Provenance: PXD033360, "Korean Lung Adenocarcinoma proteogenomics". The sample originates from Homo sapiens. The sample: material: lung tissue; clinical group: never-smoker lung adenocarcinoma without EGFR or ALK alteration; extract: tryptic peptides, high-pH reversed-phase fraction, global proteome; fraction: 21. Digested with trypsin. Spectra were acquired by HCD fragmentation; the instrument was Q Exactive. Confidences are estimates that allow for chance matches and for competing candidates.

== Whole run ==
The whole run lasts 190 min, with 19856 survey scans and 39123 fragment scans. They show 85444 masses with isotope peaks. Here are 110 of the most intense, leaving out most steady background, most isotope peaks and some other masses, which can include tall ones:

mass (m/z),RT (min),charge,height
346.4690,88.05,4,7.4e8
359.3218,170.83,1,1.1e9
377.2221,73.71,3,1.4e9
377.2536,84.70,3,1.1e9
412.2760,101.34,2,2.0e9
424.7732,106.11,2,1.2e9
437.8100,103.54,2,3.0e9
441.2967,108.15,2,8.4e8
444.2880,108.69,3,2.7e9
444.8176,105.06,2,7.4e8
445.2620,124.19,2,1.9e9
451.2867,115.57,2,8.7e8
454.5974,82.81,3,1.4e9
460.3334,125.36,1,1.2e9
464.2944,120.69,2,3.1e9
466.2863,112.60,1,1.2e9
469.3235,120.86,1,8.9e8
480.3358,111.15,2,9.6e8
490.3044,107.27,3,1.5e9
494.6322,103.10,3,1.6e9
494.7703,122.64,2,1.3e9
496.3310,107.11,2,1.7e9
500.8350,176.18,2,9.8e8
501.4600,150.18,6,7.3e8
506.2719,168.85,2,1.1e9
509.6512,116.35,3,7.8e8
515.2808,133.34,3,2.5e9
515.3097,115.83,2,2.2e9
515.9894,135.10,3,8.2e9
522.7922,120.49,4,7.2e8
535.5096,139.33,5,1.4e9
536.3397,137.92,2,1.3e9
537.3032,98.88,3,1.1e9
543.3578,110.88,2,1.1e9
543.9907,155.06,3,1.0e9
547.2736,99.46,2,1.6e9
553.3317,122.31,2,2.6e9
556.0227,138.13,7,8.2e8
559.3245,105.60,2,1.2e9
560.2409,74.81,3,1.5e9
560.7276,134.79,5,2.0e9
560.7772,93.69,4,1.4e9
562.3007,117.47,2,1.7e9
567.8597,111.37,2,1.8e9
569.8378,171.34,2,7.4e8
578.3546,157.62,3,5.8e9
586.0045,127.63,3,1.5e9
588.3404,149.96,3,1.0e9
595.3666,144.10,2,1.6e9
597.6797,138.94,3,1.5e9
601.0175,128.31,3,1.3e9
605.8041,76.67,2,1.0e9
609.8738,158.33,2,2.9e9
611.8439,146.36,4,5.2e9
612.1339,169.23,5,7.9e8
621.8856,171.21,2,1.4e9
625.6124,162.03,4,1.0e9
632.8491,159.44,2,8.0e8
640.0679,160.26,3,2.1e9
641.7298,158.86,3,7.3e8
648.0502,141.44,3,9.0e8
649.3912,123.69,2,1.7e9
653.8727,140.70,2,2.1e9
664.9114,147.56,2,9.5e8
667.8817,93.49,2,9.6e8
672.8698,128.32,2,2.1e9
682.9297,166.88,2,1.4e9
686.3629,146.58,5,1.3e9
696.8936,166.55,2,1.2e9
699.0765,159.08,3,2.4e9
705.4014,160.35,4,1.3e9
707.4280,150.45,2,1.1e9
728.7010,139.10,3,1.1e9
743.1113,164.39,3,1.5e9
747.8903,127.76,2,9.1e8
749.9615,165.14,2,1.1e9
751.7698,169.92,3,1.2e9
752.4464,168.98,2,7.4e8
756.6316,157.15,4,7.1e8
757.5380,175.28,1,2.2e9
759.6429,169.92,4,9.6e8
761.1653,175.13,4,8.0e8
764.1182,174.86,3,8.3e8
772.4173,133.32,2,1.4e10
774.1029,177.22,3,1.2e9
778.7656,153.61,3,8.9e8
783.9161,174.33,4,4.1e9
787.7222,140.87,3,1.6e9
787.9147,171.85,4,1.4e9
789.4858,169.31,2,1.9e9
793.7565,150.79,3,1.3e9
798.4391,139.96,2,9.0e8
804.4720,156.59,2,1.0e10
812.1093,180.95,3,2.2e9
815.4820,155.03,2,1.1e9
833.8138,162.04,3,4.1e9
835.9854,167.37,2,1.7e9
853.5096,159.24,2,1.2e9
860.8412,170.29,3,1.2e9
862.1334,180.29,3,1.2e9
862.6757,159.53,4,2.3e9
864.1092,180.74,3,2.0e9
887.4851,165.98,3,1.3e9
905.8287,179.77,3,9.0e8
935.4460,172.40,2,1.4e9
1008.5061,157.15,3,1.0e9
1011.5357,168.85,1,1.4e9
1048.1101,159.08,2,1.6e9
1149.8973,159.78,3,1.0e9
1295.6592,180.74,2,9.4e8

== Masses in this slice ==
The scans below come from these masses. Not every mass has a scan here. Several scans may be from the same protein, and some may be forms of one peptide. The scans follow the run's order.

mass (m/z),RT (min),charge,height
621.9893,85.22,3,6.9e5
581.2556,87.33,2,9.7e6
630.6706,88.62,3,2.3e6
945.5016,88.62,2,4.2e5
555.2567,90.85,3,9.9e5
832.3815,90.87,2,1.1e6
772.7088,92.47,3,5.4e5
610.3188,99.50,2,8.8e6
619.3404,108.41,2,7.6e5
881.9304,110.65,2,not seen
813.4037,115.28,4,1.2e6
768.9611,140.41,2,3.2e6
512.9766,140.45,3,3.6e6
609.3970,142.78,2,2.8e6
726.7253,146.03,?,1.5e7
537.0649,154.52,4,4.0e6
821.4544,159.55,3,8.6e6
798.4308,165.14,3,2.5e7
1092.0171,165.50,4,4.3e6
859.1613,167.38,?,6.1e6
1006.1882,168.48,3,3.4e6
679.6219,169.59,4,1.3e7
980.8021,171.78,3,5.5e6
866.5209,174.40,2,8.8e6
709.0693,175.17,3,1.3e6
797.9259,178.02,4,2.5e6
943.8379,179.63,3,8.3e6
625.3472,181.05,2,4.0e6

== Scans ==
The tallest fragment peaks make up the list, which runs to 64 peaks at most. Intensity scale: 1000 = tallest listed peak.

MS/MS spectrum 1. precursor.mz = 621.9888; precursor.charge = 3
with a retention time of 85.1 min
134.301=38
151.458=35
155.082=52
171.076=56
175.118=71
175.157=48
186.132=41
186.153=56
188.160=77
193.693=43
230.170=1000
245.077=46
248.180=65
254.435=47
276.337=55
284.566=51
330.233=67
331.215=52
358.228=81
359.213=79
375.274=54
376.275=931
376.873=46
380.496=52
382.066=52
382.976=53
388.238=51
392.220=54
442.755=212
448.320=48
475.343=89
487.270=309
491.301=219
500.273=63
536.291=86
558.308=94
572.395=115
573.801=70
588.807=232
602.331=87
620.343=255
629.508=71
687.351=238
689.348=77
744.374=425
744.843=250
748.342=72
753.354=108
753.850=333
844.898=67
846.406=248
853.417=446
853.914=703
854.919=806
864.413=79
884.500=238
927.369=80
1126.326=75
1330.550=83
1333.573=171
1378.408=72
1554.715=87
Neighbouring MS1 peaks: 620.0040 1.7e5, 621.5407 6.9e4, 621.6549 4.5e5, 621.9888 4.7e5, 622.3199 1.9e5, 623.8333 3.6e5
Peptide matches:
1. (tmt)-QEAEGVREDEDK(tmt) with an M+1 precursor [99%]
Protein: Rho GTPase-activating protein 30 (ARHGAP30, Q7Z6I6)
Assignments: 230.170 -> tag ion; 330.233 -> a1; 358.228 -> b1; 376.275 -> y1; 487.270 -> b2; 491.301 -> y2; 500.273 -> b7++; 558.308 -> b3; 588.807 -> y8++; 602.331 -> y3-H2O; 620.343 -> y3; 687.351 -> b4; 744.374 -> b5; 846.406 -> y5-H2O; 864.413 -> y5

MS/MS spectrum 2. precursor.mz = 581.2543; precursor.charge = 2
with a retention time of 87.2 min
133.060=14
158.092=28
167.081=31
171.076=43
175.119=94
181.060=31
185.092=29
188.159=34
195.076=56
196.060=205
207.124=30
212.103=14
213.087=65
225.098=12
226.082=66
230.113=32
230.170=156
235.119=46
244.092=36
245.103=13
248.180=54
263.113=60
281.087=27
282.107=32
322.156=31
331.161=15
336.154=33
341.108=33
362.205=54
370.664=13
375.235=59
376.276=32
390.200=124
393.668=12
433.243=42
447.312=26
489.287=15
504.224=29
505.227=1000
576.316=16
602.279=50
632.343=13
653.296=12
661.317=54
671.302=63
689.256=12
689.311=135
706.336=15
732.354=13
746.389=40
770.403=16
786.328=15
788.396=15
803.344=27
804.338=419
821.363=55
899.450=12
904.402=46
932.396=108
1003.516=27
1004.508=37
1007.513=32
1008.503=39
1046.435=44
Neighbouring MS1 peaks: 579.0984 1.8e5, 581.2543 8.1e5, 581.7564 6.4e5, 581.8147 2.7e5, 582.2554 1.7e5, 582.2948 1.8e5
Peptide matches:
1. (tmt)-C(cam)DPSDQNP [99%]
Protein: Sorbitol dehydrogenase (SORD, Q00796)
Assignments: 167.081 -> int. PS-H2O; 185.092 -> int. PS; 212.103 -> y2-H2O; 213.087 -> y2-NH3; 230.113 -> y2; 230.170 -> tag ion; 244.092 -> int. DQ; 362.205 -> a1; 390.200 -> b1; 505.227 -> b2; 602.279 -> b3; 661.317 -> a4; 671.302 -> b4-H2O; 689.311 -> b4; 786.328 -> b5-H2O; 804.338 -> b5; 904.402 -> a6; 932.396 -> b6; 1046.435 -> b7
Likely co-fragmented peptide: (tmt)-TASSPDSLR [z=2] - 175.119 -> y1; 375.235 -> y3; 489.287 -> b3; 576.316 -> b4; 788.396 -> b6

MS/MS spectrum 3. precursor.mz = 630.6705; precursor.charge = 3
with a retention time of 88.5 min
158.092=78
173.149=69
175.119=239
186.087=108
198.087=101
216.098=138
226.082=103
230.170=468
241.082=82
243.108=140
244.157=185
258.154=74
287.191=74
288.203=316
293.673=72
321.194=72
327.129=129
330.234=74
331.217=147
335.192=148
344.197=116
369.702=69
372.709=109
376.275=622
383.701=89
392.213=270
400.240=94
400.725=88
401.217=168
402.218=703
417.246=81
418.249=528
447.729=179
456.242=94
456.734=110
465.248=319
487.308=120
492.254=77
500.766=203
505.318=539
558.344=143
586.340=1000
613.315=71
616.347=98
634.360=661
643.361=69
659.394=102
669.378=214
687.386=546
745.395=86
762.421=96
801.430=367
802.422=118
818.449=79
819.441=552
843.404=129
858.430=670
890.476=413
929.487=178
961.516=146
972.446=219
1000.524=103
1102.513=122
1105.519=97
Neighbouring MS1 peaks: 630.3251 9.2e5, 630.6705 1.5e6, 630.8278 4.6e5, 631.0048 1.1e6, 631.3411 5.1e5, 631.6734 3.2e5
Peptide matches:
1. (tmt)-TSPATNQAAGQEEK(tmt) [99%]
Protein: Purkinje cell protein 4-like protein 1 (PCP4L1, A6NKN8)
Assignments: 158.092 -> int. GQ-CO; 186.087 -> int. GQ; 198.087 -> int. TN-H2O; 216.098 -> int. TN; 230.170 -> tag ion; 243.108 -> int. NQ; 244.157 -> y2-H2O++; 331.217 -> b1; 372.709 -> y4-H2O++; 376.275 -> y1; 400.240 -> b2-H2O; 401.217 -> y5-H2O++; 418.249 -> b2; 487.308 -> a3; 505.318 -> y2; 558.344 -> a4; 586.340 -> b4; 616.347 -> y3-H2O; 634.360 -> y3; 659.394 -> a5; 669.378 -> b5-H2O; 687.386 -> b5; 745.395 -> y4-NH3; 762.421 -> y4; 801.430 -> b6; 802.422 -> y5-NH3; 819.441 -> y5; 890.476 -> y6; 929.487 -> b7; 961.516 -> y7; 1000.524 -> b8

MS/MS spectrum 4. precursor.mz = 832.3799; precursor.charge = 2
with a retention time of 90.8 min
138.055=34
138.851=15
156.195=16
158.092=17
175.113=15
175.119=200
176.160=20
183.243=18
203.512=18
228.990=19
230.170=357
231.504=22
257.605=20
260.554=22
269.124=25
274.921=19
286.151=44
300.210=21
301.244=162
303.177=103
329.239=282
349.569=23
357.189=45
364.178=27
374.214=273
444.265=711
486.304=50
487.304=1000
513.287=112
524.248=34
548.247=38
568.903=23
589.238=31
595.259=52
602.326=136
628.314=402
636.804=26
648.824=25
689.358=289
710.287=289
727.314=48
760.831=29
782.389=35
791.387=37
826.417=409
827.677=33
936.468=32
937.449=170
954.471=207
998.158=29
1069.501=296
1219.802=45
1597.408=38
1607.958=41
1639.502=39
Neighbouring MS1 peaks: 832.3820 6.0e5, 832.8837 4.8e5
Peptide matches:
1. (tmt)-VDC(triox)DQHSDIAQR [90%]
Protein: Endoplasmic reticulum resident protein 44 (ERP44, Q9BS26)
Assignments: 158.092 -> y1-NH3; 175.119 -> y1; 230.170 -> tag ion; 286.151 -> y2-NH3; 301.244 -> a1; 303.177 -> y2; 329.239 -> b1; 357.189 -> y3-NH3; 374.214 -> y3; 444.265 -> b2; 589.238 -> b8++; 595.259 -> b3; 602.326 -> y5; 689.358 -> y6; 710.287 -> b4; 826.417 -> y7; 936.468 -> y8-H2O; 937.449 -> y8-NH3; 954.471 -> y8; 1069.501 -> y9

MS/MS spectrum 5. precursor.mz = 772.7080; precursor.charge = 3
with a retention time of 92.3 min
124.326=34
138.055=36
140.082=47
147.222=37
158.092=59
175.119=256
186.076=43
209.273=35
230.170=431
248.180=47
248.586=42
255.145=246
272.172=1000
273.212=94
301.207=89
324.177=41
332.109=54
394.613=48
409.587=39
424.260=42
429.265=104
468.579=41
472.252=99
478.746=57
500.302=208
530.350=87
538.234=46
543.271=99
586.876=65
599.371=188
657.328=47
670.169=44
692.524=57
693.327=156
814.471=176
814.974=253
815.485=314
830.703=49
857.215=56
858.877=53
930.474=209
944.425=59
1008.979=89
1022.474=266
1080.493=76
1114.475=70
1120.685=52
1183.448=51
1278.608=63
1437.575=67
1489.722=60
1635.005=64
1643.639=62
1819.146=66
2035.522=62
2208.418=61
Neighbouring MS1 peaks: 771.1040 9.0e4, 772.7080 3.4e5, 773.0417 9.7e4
Peptide matches:
1. (tmt)-AQAVSEDAGGN(deam)EGRAAEAEPR with an M+1 precursor [90%]
Protein: Eukaryotic translation initiation factor 3 subunit B (EIF3B, P55884)
Assignments: 158.092 -> y1-NH3; 175.119 -> y1; 230.170 -> tag ion; 255.145 -> y2-NH3; 272.172 -> y2; 273.212 -> a1; 301.207 -> b1; 332.109 -> int. SED; 429.265 -> b2; 472.252 -> y4; 478.746 -> y9++; 500.302 -> b3; 543.271 -> y10++; 599.371 -> b4; 693.327 -> y14++; 858.877 -> y17++; 930.474 -> b7; 1022.474 -> b19++

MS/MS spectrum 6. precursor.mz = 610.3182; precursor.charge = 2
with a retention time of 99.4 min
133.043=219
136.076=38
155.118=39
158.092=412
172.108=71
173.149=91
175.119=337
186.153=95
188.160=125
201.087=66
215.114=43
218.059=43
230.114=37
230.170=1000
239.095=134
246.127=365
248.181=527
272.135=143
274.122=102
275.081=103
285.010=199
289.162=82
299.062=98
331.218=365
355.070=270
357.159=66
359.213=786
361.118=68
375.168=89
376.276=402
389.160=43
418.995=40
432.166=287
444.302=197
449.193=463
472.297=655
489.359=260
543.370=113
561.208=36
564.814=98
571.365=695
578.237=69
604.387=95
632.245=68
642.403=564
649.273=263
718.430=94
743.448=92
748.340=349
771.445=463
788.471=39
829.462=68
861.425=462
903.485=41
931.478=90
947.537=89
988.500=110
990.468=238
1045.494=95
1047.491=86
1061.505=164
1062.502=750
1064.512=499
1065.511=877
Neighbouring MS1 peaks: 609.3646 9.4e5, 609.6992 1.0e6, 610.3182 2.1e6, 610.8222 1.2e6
Peptide matches:
1. (tmt)-ELVAEC(cam)GGR [99%]
Protein: GTPase IMAP family member 1 (GIMAP1, Q8WWP7)
Assignments: 133.043 -> imm. C(cam); 158.092 -> y1-NH3; 175.119 -> y1; 201.087 -> int. AE; 215.114 -> y2-NH3; 218.059 -> int. C(cam)G; 230.170 -> tag ion; 272.135 -> y3-NH3; 275.081 -> int. C(cam)GG; 289.162 -> y3; 331.218 -> a1; 359.213 -> b1; 361.118 -> int. AEC(cam); 432.166 -> y4-NH3; 444.302 -> a2; 449.193 -> y4; 472.297 -> b2; 543.370 -> a3; 561.208 -> y5-NH3; 571.365 -> b3; 578.237 -> y5; 632.245 -> y6-NH3; 642.403 -> b4; 649.273 -> y6; 743.448 -> a5; 748.340 -> y7; 771.445 -> b5; 861.425 -> y8; 903.485 -> a6; 931.478 -> b6; 988.500 -> b7

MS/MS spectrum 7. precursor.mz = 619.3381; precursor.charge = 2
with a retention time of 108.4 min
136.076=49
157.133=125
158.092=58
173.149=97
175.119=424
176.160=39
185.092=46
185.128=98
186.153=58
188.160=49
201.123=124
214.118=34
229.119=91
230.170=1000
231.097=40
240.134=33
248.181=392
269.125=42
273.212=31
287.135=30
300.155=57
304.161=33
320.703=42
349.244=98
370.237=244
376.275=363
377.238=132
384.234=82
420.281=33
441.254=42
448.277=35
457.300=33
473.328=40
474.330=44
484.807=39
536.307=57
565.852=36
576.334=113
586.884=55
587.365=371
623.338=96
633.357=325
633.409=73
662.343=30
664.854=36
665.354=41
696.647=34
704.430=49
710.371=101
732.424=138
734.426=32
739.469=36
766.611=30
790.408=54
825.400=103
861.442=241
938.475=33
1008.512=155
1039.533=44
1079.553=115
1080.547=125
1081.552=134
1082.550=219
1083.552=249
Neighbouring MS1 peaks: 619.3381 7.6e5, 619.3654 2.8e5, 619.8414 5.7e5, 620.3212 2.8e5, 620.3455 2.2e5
Peptide matches:
1. (tmt)-FAGAGVTTER [99%]
Protein: Myeloid cell surface antigen CD33 (CD33, P20138)
Assignments: 158.092 -> y1-NH3; 175.119 -> y1; 230.170 -> tag ion; 287.135 -> y2-NH3; 304.161 -> y2; 349.244 -> a1; 377.238 -> b1; 420.281 -> a2; 448.277 -> b2; 576.334 -> b4; 633.357 -> b5; 662.343 -> y6; 704.430 -> a6; 732.424 -> b6; 790.408 -> y8; 861.442 -> y9

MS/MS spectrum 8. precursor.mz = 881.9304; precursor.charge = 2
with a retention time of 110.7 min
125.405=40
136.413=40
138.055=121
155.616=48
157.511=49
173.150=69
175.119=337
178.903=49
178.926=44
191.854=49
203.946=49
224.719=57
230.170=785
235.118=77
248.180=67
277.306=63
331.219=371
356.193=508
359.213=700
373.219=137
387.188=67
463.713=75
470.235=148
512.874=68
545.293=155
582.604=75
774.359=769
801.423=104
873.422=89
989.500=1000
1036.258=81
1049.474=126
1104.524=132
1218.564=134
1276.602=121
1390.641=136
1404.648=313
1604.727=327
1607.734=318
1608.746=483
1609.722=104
Peptide matches:
1. (tmt)-EWNDSTSVQNPTR [99%]
Protein: Deoxynucleoside triphosphate triphosphohydrolase SAMHD1 (SAMHD1, Q9Y3Z3)
Assignments: 175.119 -> y1; 230.170 -> tag ion; 331.219 -> a1; 356.193 -> y3-NH3; 359.213 -> b1; 373.219 -> y3; 470.235 -> y4-NH3; 545.293 -> b2; 774.359 -> b4; 801.423 -> y7; 873.422 -> p-NH3++; 989.500 -> y9; 1049.474 -> b7; 1104.524 -> y10; 1218.564 -> y11; 1276.602 -> b9; 1390.641 -> b10; 1404.648 -> y12

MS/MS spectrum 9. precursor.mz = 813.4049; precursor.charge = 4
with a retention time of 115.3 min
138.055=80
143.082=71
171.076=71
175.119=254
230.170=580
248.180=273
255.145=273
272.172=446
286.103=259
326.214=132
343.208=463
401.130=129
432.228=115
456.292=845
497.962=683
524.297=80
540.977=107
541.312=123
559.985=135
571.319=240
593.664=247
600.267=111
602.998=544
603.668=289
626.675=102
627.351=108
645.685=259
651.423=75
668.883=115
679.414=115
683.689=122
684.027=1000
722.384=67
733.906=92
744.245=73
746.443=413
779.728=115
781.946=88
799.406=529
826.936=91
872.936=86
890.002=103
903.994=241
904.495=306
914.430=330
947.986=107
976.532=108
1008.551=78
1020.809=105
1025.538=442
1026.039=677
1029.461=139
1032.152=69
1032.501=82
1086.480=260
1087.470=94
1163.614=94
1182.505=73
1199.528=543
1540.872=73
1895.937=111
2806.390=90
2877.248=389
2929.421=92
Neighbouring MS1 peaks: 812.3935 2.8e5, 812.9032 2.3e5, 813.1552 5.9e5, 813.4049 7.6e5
Peptide matches: none found

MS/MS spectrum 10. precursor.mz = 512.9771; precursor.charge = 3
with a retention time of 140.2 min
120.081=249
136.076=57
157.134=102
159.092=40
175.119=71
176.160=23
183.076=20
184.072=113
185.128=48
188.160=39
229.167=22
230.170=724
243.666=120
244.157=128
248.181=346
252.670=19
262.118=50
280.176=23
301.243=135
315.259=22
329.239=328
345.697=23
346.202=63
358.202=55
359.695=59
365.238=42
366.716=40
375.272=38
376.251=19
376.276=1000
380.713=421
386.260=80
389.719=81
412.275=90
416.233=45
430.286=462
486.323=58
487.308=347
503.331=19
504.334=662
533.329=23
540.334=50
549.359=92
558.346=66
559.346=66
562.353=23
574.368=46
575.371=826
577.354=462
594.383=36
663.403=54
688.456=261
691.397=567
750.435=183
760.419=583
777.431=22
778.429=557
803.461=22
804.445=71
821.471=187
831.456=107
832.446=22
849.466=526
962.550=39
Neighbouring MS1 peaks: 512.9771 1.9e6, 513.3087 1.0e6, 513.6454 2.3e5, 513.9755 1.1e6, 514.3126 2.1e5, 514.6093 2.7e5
Peptide matches:
1. (tmt)-VTFNSALAQK(tmt) [99%]
Protein: Integral membrane protein 2B (ITM2B, Q9Y287)
Assignments: 120.081 -> imm. F; 157.134 -> int. AL-CO; 185.128 -> int. AL; 230.170 -> tag ion; 244.157 -> y2-NH3++; 252.670 -> y2++; 262.118 -> int. FN; 301.243 -> a1; 329.239 -> b1; 376.276 -> y1; 412.275 -> b2-H2O; 430.286 -> b2; 486.323 -> y2-H2O; 487.308 -> y2-NH3; 504.334 -> y2; 549.359 -> a3; 558.346 -> y3-NH3; 559.346 -> b3-H2O; 575.371 -> y3; 577.354 -> b3; 663.403 -> a4; 688.456 -> y4; 691.397 -> b4; 750.435 -> a5; 760.419 -> b5-H2O; 778.429 -> b5; 821.471 -> a6; 831.456 -> b6-H2O; 832.446 -> b6-NH3; 849.466 -> b6; 962.550 -> b7

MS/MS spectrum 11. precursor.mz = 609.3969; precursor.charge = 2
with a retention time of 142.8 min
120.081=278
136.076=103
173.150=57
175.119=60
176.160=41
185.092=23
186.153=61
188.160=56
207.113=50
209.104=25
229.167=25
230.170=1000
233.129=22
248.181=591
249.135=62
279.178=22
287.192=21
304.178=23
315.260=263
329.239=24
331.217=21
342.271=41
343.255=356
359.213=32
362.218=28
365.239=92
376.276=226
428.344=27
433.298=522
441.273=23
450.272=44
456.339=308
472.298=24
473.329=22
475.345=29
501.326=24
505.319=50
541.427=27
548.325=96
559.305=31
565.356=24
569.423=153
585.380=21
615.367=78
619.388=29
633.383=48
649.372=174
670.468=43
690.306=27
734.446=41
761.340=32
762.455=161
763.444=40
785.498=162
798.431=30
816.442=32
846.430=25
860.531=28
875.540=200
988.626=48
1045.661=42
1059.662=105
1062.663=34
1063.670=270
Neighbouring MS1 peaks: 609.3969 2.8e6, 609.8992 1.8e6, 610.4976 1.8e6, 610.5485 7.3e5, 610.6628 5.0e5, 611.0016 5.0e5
Peptide matches:
1. (tmt)-LLLTDGK(tmt) [70%]
2. (tmt)-LLLDTGK(tmt) [5%]
These differ by one swap of neighbours.
Assignments, taking the likeliest candidate: 230.170 -> tag ion; 315.260 -> a1; 343.255 -> b1; 376.276 -> y1; 428.344 -> a2; 433.298 -> y2; 456.339 -> b2; 541.427 -> a3; 548.325 -> y3; 569.423 -> b3; 649.372 -> y4; 670.468 -> b4; 762.455 -> y5; 785.498 -> b5; 875.540 -> y6

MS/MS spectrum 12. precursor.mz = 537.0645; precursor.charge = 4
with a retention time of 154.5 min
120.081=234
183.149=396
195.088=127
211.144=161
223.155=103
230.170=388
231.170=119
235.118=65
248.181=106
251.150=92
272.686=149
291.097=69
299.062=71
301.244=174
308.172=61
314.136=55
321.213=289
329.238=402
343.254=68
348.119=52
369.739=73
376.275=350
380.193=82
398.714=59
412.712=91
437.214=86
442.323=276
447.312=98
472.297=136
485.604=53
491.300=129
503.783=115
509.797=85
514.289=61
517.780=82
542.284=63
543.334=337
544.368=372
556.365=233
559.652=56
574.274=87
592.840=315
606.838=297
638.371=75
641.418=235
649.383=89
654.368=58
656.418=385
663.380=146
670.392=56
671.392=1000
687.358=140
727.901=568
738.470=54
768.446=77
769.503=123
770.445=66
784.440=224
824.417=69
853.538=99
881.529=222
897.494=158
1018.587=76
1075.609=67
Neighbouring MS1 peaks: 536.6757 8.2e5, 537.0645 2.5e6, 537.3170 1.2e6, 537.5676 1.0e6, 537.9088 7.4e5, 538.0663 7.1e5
Peptide matches:
1. (tmt)-VINDPIHGHIELHPLLV [99%]
Protein: Deoxynucleoside triphosphate triphosphohydrolase SAMHD1 (SAMHD1, Q9Y3Z3)
Assignments: 230.170 -> tag ion; 231.170 -> y2; 301.244 -> a1; 308.172 -> int. IHG; 329.238 -> b1; 380.193 -> int. HIE; 437.214 -> int. GHIE; 442.323 -> b2; 485.604 -> b11+++; 509.797 -> b7++; 542.284 -> int. PIHGH; 556.365 -> b3; 606.838 -> b9++; 654.368 -> b4-NH3; 663.380 -> b10++; 671.392 -> b4; 727.901 -> b11++; 768.446 -> b5; 784.440 -> b12++; 853.538 -> a6; 881.529 -> b6; 1018.587 -> b7; 1075.609 -> b8

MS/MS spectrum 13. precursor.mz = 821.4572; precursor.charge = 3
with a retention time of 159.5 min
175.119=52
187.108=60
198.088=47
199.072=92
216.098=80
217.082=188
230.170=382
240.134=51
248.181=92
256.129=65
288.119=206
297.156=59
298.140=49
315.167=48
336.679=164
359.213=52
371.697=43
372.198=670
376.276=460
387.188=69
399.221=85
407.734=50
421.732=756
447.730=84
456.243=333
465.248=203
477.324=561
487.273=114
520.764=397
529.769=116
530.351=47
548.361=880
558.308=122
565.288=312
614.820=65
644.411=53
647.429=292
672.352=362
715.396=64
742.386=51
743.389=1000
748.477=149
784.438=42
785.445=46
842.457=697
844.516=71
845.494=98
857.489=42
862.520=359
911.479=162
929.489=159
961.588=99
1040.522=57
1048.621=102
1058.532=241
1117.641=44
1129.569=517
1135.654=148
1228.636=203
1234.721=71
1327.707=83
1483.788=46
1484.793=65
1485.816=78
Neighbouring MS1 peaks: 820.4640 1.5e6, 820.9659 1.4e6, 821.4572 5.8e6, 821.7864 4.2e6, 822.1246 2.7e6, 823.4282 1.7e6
Peptide matches:
1. (tmt)-EQANAVSEAVVSSVNTVATK(tmt) [99%]
Protein: Gamma-synuclein (SNCG, O76070)
Assignments: 187.108 -> int. VS; 198.088 -> int. NT-H2O; 199.072 -> int. SE-H2O; 216.098 -> int. NT; 217.082 -> int. SE; 230.170 -> tag ion; 288.119 -> int. SEA; 297.156 -> int. VNT-H2O; 315.167 -> int. VNT; 359.213 -> b1; 376.276 -> y1; 387.188 -> int. AVSE; 399.221 -> int. EAVV; 477.324 -> y2; 487.273 -> b2; 530.351 -> y3-H2O; 548.361 -> y3; 558.308 -> b3; 647.429 -> y4; 672.352 -> b4; 715.396 -> a5; 743.389 -> b5; 748.477 -> y5; 842.457 -> b6; 844.516 -> y6-H2O; 845.494 -> y6-NH3; 862.520 -> y6; 911.479 -> b7-H2O; 929.489 -> b7; 961.588 -> y7; 1040.522 -> b8-H2O; 1048.621 -> y8; 1058.532 -> b8; 1117.641 -> y9-H2O; 1129.569 -> b9; 1135.654 -> y9; 1228.636 -> b10; 1234.721 -> y10; 1327.707 -> b11

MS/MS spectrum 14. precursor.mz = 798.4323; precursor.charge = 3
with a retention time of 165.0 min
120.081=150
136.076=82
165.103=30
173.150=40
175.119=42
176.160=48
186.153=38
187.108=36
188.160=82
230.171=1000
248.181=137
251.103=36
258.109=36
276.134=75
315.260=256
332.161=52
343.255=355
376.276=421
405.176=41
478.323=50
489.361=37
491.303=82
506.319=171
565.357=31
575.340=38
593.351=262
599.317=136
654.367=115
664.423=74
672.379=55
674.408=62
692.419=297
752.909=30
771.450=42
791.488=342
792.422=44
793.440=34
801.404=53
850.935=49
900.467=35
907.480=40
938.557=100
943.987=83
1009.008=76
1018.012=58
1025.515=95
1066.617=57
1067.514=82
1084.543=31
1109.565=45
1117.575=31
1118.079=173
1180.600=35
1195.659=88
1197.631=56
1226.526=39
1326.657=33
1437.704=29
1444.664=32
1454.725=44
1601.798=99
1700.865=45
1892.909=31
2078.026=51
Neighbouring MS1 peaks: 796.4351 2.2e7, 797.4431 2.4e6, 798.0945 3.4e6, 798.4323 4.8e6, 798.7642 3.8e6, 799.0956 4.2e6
Peptide matches:
1. (tmt)-LYSVVFQEIC(cam)NRYDK(tmt) with an M+1 precursor [99%]
Protein: Pseudouridine-5'-phosphatase (PUDP, Q08623)
Assignments: 120.081 -> imm. F; 136.076 -> imm. Y; 187.108 -> int. SV; 230.171 -> tag ion; 251.103 -> int. YS; 258.109 -> int. QE; 276.134 -> int. FQ; 315.260 -> a1; 343.255 -> b1; 376.276 -> y1; 405.176 -> int. FQE; 478.323 -> a2; 491.303 -> y2; 506.319 -> b2; 565.357 -> a3; 575.340 -> b3-H2O; 593.351 -> b3; 599.317 -> y7++; 654.367 -> y3; 664.423 -> a4; 674.408 -> b4-H2O; 692.419 -> b4; 791.488 -> b5; 792.422 -> p-NH3+++; 793.440 -> y4-NH3; 801.404 -> y10++; 850.935 -> y11++; 900.467 -> y12++; 907.480 -> y5-NH3; 938.557 -> b6; 943.987 -> y13++; 1009.008 -> b14++; 1025.515 -> y14++; 1066.617 -> b7; 1067.514 -> y6-NH3; 1084.543 -> y6; 1180.600 -> y7-NH3; 1195.659 -> b8; 1197.631 -> y7; 1437.704 -> y9-NH3; 1454.725 -> y9; 1601.798 -> y10; 1700.865 -> y11

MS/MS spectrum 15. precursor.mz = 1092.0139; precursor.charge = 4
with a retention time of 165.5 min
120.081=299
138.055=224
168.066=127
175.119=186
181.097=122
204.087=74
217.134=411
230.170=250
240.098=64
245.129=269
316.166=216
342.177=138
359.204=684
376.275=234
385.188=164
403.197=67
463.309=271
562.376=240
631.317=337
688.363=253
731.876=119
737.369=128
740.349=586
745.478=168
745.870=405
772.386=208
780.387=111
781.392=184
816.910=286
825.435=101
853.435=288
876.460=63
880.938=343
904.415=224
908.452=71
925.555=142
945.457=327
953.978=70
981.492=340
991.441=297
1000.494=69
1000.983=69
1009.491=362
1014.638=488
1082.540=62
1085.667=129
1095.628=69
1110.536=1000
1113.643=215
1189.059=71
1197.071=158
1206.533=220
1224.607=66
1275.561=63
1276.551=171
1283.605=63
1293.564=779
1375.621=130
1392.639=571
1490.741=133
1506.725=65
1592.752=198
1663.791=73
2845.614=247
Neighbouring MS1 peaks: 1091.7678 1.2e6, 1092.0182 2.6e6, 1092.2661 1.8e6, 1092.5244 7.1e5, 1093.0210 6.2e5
Peptide matches:
1. (tmt)-MYTDIQEPM(ox)LSAAQEQFGGNPFASLVSNTSSGEGSQPSR with an M+1 precursor [65%]
2. (tmt)-MYTDIQEP(ox)MLSAAQEQFGGNPFASLVSNTSSGEGSQPSR with an M+1 precursor [10%]
3. (tmt)-MYTDIQEPMLSAAQEQFGGNP(ox)FASLVSNTSSGEGSQPSR with an M+1 precursor [10%]
Positional isomers that this scan does not fully resolve.
Protein: Ubiquilin-1 (UBQLN1, Q9UMX0)
Assignments, taking the likeliest candidate: 120.081 -> imm. F; 175.119 -> y1; 217.134 -> int. PF-CO; 230.170 -> tag ion; 245.129 -> int. PF; 316.166 -> int. PFA; 342.177 -> y3-NH3; 359.204 -> y3; 403.197 -> int. PFAS; 631.317 -> y6; 740.349 -> b4; 825.435 -> a5; 853.435 -> b5; 904.415 -> y9; 945.457 -> y19-H2O++; 981.492 -> b6; 991.441 -> y10; 1082.540 -> a7; 1110.536 -> b7; 1197.071 -> y24-H2O++; 1206.533 -> y12; 1275.561 -> y13-H2O; 1276.551 -> y13-NH3; 1293.564 -> y13; 1375.621 -> y14-NH3; 1392.639 -> y14; 1490.741 -> b11-CH4SO; 1592.752 -> y16; 1663.791 -> y17

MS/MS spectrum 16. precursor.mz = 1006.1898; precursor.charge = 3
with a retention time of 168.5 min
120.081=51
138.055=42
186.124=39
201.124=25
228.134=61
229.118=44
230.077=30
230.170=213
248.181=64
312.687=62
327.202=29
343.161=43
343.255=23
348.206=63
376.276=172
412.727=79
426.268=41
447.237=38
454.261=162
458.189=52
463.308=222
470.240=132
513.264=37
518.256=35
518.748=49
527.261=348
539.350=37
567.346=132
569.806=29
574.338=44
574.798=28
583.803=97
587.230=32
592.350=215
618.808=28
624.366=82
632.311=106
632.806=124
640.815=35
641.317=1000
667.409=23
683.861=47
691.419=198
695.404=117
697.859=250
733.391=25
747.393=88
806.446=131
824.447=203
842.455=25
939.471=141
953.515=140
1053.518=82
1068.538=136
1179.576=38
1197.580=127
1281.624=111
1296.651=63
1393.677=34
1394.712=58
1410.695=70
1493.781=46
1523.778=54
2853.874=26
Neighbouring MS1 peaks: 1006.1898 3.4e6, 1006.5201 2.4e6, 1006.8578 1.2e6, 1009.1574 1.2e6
Peptide matches:
1. (tmt)-SHLGAEN(deam)NIDLVLNVEDFDVESK(tmt) [99%]
Protein: Lipid scramblase CLPTM1L (CLPTM1L, Q96KA5)
Assignments: 120.081 -> imm. F; 201.124 -> int. ID-CO; 228.134 -> int. NI; 229.118 -> int. ID; 230.077 -> int. N(deam)N; 230.170 -> tag ion; 312.687 -> b4++; 327.202 -> int. VLN; 343.161 -> int. N(deam)NI; 348.206 -> b5++; 376.276 -> y1; 412.727 -> b6++; 426.268 -> a2; 454.261 -> b2; 458.189 -> int. N(deam)NID; 463.308 -> y2; 470.240 -> b7++; 518.256 -> b8-H2O++; 518.748 -> b8-NH3++; 527.261 -> b8++; 539.350 -> a3; 567.346 -> b3; 574.338 -> y3-H2O; 574.798 -> b9-H2O++; 583.803 -> b9++; 592.350 -> y3; 624.366 -> b4; 632.311 -> b10-H2O++; 632.806 -> b10-NH3++; 641.317 -> b10++; 667.409 -> a5; 691.419 -> y4; 695.404 -> b5; 697.859 -> b11++; 747.393 -> b12++; 806.446 -> y5; 824.447 -> b6; 939.471 -> b7; 953.515 -> y6; 1053.518 -> b8; 1068.538 -> y7; 1179.576 -> y8-H2O; 1197.580 -> y8; 1281.624 -> b10; 1296.651 -> y9; 1393.677 -> y10-NH3; 1394.712 -> b11; 1410.695 -> y10; 1493.781 -> b12; 1523.778 -> y11

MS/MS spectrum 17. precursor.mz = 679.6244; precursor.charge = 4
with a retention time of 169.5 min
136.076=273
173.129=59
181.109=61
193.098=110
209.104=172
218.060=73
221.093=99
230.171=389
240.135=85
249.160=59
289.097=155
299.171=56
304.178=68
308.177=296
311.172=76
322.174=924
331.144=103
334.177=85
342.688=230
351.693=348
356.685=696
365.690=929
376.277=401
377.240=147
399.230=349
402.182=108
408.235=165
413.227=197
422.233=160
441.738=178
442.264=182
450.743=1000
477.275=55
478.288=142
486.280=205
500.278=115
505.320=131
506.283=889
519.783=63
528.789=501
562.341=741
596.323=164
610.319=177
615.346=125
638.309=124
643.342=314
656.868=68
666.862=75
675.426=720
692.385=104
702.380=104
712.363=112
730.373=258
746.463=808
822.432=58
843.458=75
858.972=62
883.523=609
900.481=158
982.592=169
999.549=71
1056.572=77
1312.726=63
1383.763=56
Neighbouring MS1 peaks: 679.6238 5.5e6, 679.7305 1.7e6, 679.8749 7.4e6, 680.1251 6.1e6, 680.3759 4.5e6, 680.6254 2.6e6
Peptide matches:
1. (tmt)-FEHSLGVGYLAGC(cam)LVHALGEK(tmt) [99%]
Protein: Deoxynucleoside triphosphate triphosphohydrolase SAMHD1 (SAMHD1, Q9Y3Z3)
Assignments: 136.076 -> imm. Y; 181.109 -> int. HA-CO; 193.098 -> int. GY-CO; 209.104 -> int. HA; 218.060 -> int. GC(cam); 221.093 -> int. GY; 230.171 -> tag ion; 289.097 -> int. AGC(cam); 322.174 -> b3++; 331.144 -> int. GC(cam)L; 334.177 -> int. GYL; 356.685 -> b4-H2O++; 365.690 -> b4++; 376.277 -> y1; 377.240 -> b1; 402.182 -> int. LAGC(cam); 413.227 -> b5-H2O++; 422.233 -> b5++; 441.738 -> b6-H2O++; 442.264 -> y6++; 450.743 -> b6++; 478.288 -> a2; 500.278 -> b7++; 505.320 -> y2; 506.283 -> b2; 519.783 -> b8-H2O++; 528.789 -> b8++; 562.341 -> y3; 610.319 -> b9++; 615.346 -> a3; 643.342 -> b3; 656.868 -> y10++; 666.862 -> b10++; 675.426 -> y4; 692.385 -> y11++; 702.380 -> b11++; 712.363 -> b4-H2O; 730.373 -> b4; 746.463 -> y5; 843.458 -> b5; 858.972 -> y14++; 883.523 -> y6; 900.481 -> b6; 982.592 -> y7; 999.549 -> b7; 1056.572 -> b8; 1312.726 -> y10; 1383.763 -> y11

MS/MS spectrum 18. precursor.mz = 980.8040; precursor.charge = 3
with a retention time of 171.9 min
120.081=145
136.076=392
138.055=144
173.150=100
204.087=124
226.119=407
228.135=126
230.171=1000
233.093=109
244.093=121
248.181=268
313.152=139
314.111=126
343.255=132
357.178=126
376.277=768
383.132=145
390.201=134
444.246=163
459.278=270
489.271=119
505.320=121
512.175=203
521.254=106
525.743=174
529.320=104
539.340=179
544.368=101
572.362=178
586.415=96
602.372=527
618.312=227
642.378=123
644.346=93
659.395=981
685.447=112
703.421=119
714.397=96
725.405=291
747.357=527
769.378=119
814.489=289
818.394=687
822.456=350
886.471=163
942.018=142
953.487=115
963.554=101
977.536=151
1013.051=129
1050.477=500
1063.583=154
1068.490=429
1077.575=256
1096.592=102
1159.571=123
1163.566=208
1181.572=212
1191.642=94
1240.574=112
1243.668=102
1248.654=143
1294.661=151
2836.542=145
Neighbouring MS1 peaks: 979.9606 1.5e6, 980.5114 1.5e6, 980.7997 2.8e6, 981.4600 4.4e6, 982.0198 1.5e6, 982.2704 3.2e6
Peptide matches:
1. (tmt)-C(cam)VEEAYSLLNEYGDDMYGPEK(tmt) [90%]
Protein: THUMP domain-containing protein 1 (THUMPD1, Q9NXG2)
Assignments: 136.076 -> imm. Y; 228.135 -> int. LN; 230.171 -> tag ion; 244.093 -> int. NE; 357.178 -> int. LNE; 376.277 -> y1; 390.201 -> b1; 489.271 -> b2; 505.320 -> y2; 602.372 -> y3; 618.312 -> b3; 659.395 -> y4; 747.357 -> b4; 818.394 -> b5; 822.456 -> y5; 1050.477 -> b7-H2O; 1068.490 -> b7; 1163.566 -> b8-H2O; 1181.572 -> b8; 1240.574 -> y9; 1294.661 -> b9

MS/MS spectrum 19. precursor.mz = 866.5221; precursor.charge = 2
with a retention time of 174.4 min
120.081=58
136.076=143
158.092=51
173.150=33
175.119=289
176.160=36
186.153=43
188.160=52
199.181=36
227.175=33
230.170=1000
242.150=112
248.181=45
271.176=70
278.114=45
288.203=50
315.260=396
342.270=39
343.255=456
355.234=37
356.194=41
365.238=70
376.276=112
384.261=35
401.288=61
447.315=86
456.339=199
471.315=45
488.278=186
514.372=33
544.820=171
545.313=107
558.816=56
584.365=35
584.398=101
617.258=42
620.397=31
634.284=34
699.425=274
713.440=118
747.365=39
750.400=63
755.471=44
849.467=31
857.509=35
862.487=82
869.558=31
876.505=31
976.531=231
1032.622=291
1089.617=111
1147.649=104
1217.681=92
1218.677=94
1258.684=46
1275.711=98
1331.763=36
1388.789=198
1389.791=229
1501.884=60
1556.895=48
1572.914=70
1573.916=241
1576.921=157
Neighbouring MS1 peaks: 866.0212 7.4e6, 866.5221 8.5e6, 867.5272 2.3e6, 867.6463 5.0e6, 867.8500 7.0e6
Peptide matches:
1. (tmt)-ILQDYNLQILLR with an M+1 precursor [99%]
Protein: Vacuolar protein sorting-associated protein 41 homolog (VPS41, P49754)
Assignments: 136.076 -> imm. Y; 158.092 -> y1-NH3; 175.119 -> y1; 199.181 -> int. IL-CO; 227.175 -> int. IL; 230.170 -> tag ion; 242.150 -> int. LQ; 271.176 -> y2-NH3; 278.114 -> int. YN; 288.203 -> y2; 315.260 -> a1; 343.255 -> b1; 355.234 -> int. LQI; 356.194 -> int. NLQ; 384.261 -> y3-NH3; 401.288 -> y3; 456.339 -> b2; 514.372 -> y4; 584.398 -> b3; 699.425 -> b4; 857.509 -> p-NH3++; 862.487 -> b5; 869.558 -> y7; 976.531 -> b6; 1032.622 -> y8; 1089.617 -> b7; 1147.649 -> y9; 1217.681 -> b8; 1218.677 -> b8 isotope; 1258.684 -> y10-NH3; 1275.711 -> y10; 1388.789 -> y11; 1389.791 -> y11 isotope

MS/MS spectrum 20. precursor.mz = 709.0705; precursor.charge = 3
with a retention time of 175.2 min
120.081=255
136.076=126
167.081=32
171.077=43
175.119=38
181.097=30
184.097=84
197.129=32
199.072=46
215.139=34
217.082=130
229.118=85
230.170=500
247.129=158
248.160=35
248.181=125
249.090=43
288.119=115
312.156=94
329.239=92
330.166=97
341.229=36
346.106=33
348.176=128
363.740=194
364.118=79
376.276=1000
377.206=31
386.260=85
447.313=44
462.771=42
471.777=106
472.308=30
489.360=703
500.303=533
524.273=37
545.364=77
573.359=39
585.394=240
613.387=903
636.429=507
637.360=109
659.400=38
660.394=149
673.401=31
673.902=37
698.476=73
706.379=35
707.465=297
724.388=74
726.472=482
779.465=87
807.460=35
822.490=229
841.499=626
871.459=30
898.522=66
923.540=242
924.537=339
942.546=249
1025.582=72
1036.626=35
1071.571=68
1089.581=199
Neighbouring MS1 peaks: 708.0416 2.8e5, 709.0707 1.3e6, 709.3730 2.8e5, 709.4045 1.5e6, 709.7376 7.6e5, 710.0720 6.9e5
Peptide matches:
1. (tmt)-VGNIIDTM(ox)ITDAFLK(tmt) [99%]
Protein: Deoxynucleoside triphosphate triphosphohydrolase SAMHD1 (SAMHD1, Q9Y3Z3)
Assignments: 120.081 -> imm. F; 197.129 -> int. IT-H2O; 199.072 -> int. DT-H2O; 215.139 -> int. IT; 217.082 -> int. DT; 229.118 -> int. ID; 230.170 -> tag ion; 249.090 -> int. TM(ox); 288.119 -> int. TDA; 312.156 -> int. IDT-H2O; 329.239 -> b1; 330.166 -> int. IDT; 346.106 -> int. DTM(ox)-H2O; 364.118 -> int. DTM(ox); 376.276 -> y1; 386.260 -> b2; 472.308 -> a3; 489.360 -> y2; 500.303 -> b3; 585.394 -> a4; 613.387 -> b4; 636.429 -> y3; 698.476 -> a5; 707.465 -> y4; 726.472 -> b5; 822.490 -> y5; 841.499 -> b6; 923.540 -> y6; 924.537 -> b7-H2O; 942.546 -> b7; 1025.582 -> b8-CH4SO; 1036.626 -> y7; 1071.571 -> b8-H2O; 1089.581 -> b8

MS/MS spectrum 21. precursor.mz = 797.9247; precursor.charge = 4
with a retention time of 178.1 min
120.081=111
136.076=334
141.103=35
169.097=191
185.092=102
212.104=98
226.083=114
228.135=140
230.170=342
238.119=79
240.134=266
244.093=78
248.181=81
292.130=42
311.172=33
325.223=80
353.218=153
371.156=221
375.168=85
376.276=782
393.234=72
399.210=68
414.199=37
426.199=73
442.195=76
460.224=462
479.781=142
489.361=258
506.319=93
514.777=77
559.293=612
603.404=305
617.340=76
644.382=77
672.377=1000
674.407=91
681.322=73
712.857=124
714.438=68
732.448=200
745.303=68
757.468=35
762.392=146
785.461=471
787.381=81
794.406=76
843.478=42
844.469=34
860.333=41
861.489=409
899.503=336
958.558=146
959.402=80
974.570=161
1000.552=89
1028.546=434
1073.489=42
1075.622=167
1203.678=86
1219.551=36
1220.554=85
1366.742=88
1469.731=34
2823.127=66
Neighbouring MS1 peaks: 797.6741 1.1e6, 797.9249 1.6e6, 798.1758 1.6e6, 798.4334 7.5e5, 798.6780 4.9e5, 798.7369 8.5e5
Peptide matches:
1. (tmt)-DDVILNEPSADAPAALYQTIEENIK(tmt) with an M+1 precursor [99%]
Protein: Integral membrane protein 2B (ITM2B, Q9Y287)
Assignments: 136.076 -> imm. Y; 141.103 -> int. AP-CO; 169.097 -> int. AP; 185.092 -> int. PS; 226.083 -> int. NE-H2O; 228.135 -> int. LN; 230.170 -> tag ion; 240.134 -> int. APA; 244.093 -> int. NE; 292.130 -> int. YQ; 311.172 -> int. APAA; 353.218 -> int. PAAL; 371.156 -> int. PSAD; 376.276 -> y1; 442.195 -> int. PSADA; 460.224 -> b2; 489.361 -> y2; 559.293 -> b3; 603.404 -> y3; 644.382 -> a4; 672.377 -> b4; 714.438 -> y4-H2O; 732.448 -> y4; 757.468 -> a5; 785.461 -> b5; 843.478 -> y5-H2O; 844.469 -> y5-NH3; 861.489 -> y5; 899.503 -> b6; 974.570 -> y6; 1000.552 -> a7; 1028.546 -> b7; 1075.622 -> y7; 1203.678 -> y8; 1366.742 -> y9; 1469.731 -> b12

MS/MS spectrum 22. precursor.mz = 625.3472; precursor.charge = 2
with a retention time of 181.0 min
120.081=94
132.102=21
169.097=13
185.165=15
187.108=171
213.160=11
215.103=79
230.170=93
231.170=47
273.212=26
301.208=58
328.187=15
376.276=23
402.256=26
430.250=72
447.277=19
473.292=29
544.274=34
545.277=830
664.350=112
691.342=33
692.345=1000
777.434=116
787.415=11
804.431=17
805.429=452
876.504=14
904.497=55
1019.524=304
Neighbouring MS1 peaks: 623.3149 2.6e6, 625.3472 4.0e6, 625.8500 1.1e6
Peptide matches:
1. (tmt)-AEDFIVDVI [99%]
Protein: Deoxynucleoside triphosphate triphosphohydrolase SAMHD1 (SAMHD1, Q9Y3Z3)
Assignments: 120.081 -> imm. F; 132.102 -> y1; 187.108 -> int. VD-CO; 213.160 -> y2-H2O; 215.103 -> int. VD; 230.170 -> tag ion; 231.170 -> y2; 273.212 -> a1; 301.208 -> b1; 328.187 -> y3-H2O; 402.256 -> a2; 430.250 -> b2; 545.277 -> b3; 664.350 -> a4; 692.345 -> b4; 777.434 -> a5; 787.415 -> b5-H2O; 805.429 -> b5; 876.504 -> a6; 904.497 -> b6; 1019.524 -> b7

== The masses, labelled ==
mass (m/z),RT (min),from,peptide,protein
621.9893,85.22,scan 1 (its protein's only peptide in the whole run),(tmt)-QEAEGVREDEDK(tmt) with an M+1 precursor,ARHGAP30 (rests on one peptide)
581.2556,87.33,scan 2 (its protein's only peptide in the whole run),(tmt)-C(cam)DPSDQNP,SORD (rests on one peptide)
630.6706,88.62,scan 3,(tmt)-TSPATNQAAGQEEK(tmt),PCP4L1
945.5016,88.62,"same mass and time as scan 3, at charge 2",(tmt)-TSPATNQAAGQEEK(tmt),PCP4L1
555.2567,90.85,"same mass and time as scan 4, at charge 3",(tmt)-VDC(triox)DQHSDIAQR,ERP44
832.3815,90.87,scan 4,(tmt)-VDC(triox)DQHSDIAQR,ERP44
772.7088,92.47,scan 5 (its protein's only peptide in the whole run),(tmt)-AQAVSEDAGGN(deam)EGRAAEAEPR with an M+1 precursor,EIF3B (rests on one peptide)
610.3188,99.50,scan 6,(tmt)-ELVAEC(cam)GGR,GIMAP1
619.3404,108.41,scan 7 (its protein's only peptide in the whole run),(tmt)-FAGAGVTTER,CD33 (rests on one peptide)
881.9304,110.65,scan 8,(tmt)-EWNDSTSVQNPTR,SAMHD1
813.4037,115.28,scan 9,unlabelled,-
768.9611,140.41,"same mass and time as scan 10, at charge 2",(tmt)-VTFNSALAQK(tmt),ITM2B
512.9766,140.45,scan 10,(tmt)-VTFNSALAQK(tmt),ITM2B
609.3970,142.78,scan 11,(tmt)-LLLTDGK(tmt) (uncertain),-
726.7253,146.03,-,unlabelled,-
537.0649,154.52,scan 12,(tmt)-VINDPIHGHIELHPLLV,SAMHD1
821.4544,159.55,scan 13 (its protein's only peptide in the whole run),(tmt)-EQANAVSEAVVSSVNTVATK(tmt),SNCG (rests on one peptide)
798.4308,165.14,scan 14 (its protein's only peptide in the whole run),(tmt)-LYSVVFQEIC(cam)NRYDK(tmt) with an M+1 precursor,PUDP (rests on one peptide)
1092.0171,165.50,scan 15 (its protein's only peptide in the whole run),(tmt)-MYTDIQEPM(ox)LSAAQEQFGGNPFASLVSNTSSGEGSQPSR with an M+1 precursor (site uncertain),UBQLN1 (rests on one peptide)
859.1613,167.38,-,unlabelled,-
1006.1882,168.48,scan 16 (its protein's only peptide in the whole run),(tmt)-SHLGAEN(deam)NIDLVLNVEDFDVESK(tmt),CLPTM1L (rests on one peptide)
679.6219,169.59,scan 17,(tmt)-FEHSLGVGYLAGC(cam)LVHALGEK(tmt),SAMHD1
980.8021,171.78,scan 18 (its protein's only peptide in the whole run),(tmt)-C(cam)VEEAYSLLNEYGDDMYGPEK(tmt),THUMPD1 (rests on one peptide)
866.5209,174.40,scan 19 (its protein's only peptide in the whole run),(tmt)-ILQDYNLQILLR with an M+1 precursor,VPS41 (rests on one peptide)
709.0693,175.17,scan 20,(tmt)-VGNIIDTM(ox)ITDAFLK(tmt),SAMHD1
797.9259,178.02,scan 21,(tmt)-DDVILNEPSADAPAALYQTIEENIK(tmt) with an M+1 precursor,ITM2B
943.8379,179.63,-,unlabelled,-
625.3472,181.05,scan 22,(tmt)-AEDFIVDVI,SAMHD1

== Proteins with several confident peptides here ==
- Scans 8, 12, 17, 20 and 22: 5 peptides of Deoxynucleoside triphosphate triphosphohydrolase SAMHD1 (SAMHD1, Q9Y3Z3). These scans cover residues 117-133, 165-185, 378-392, 495-503 and 597-609 of its 626 residues.
- Scans 10 and 21: 2 peptides of Integral membrane protein 2B (ITM2B, Q9Y287). These scans cover residues 4-13 and 96-120 of its 266 residues.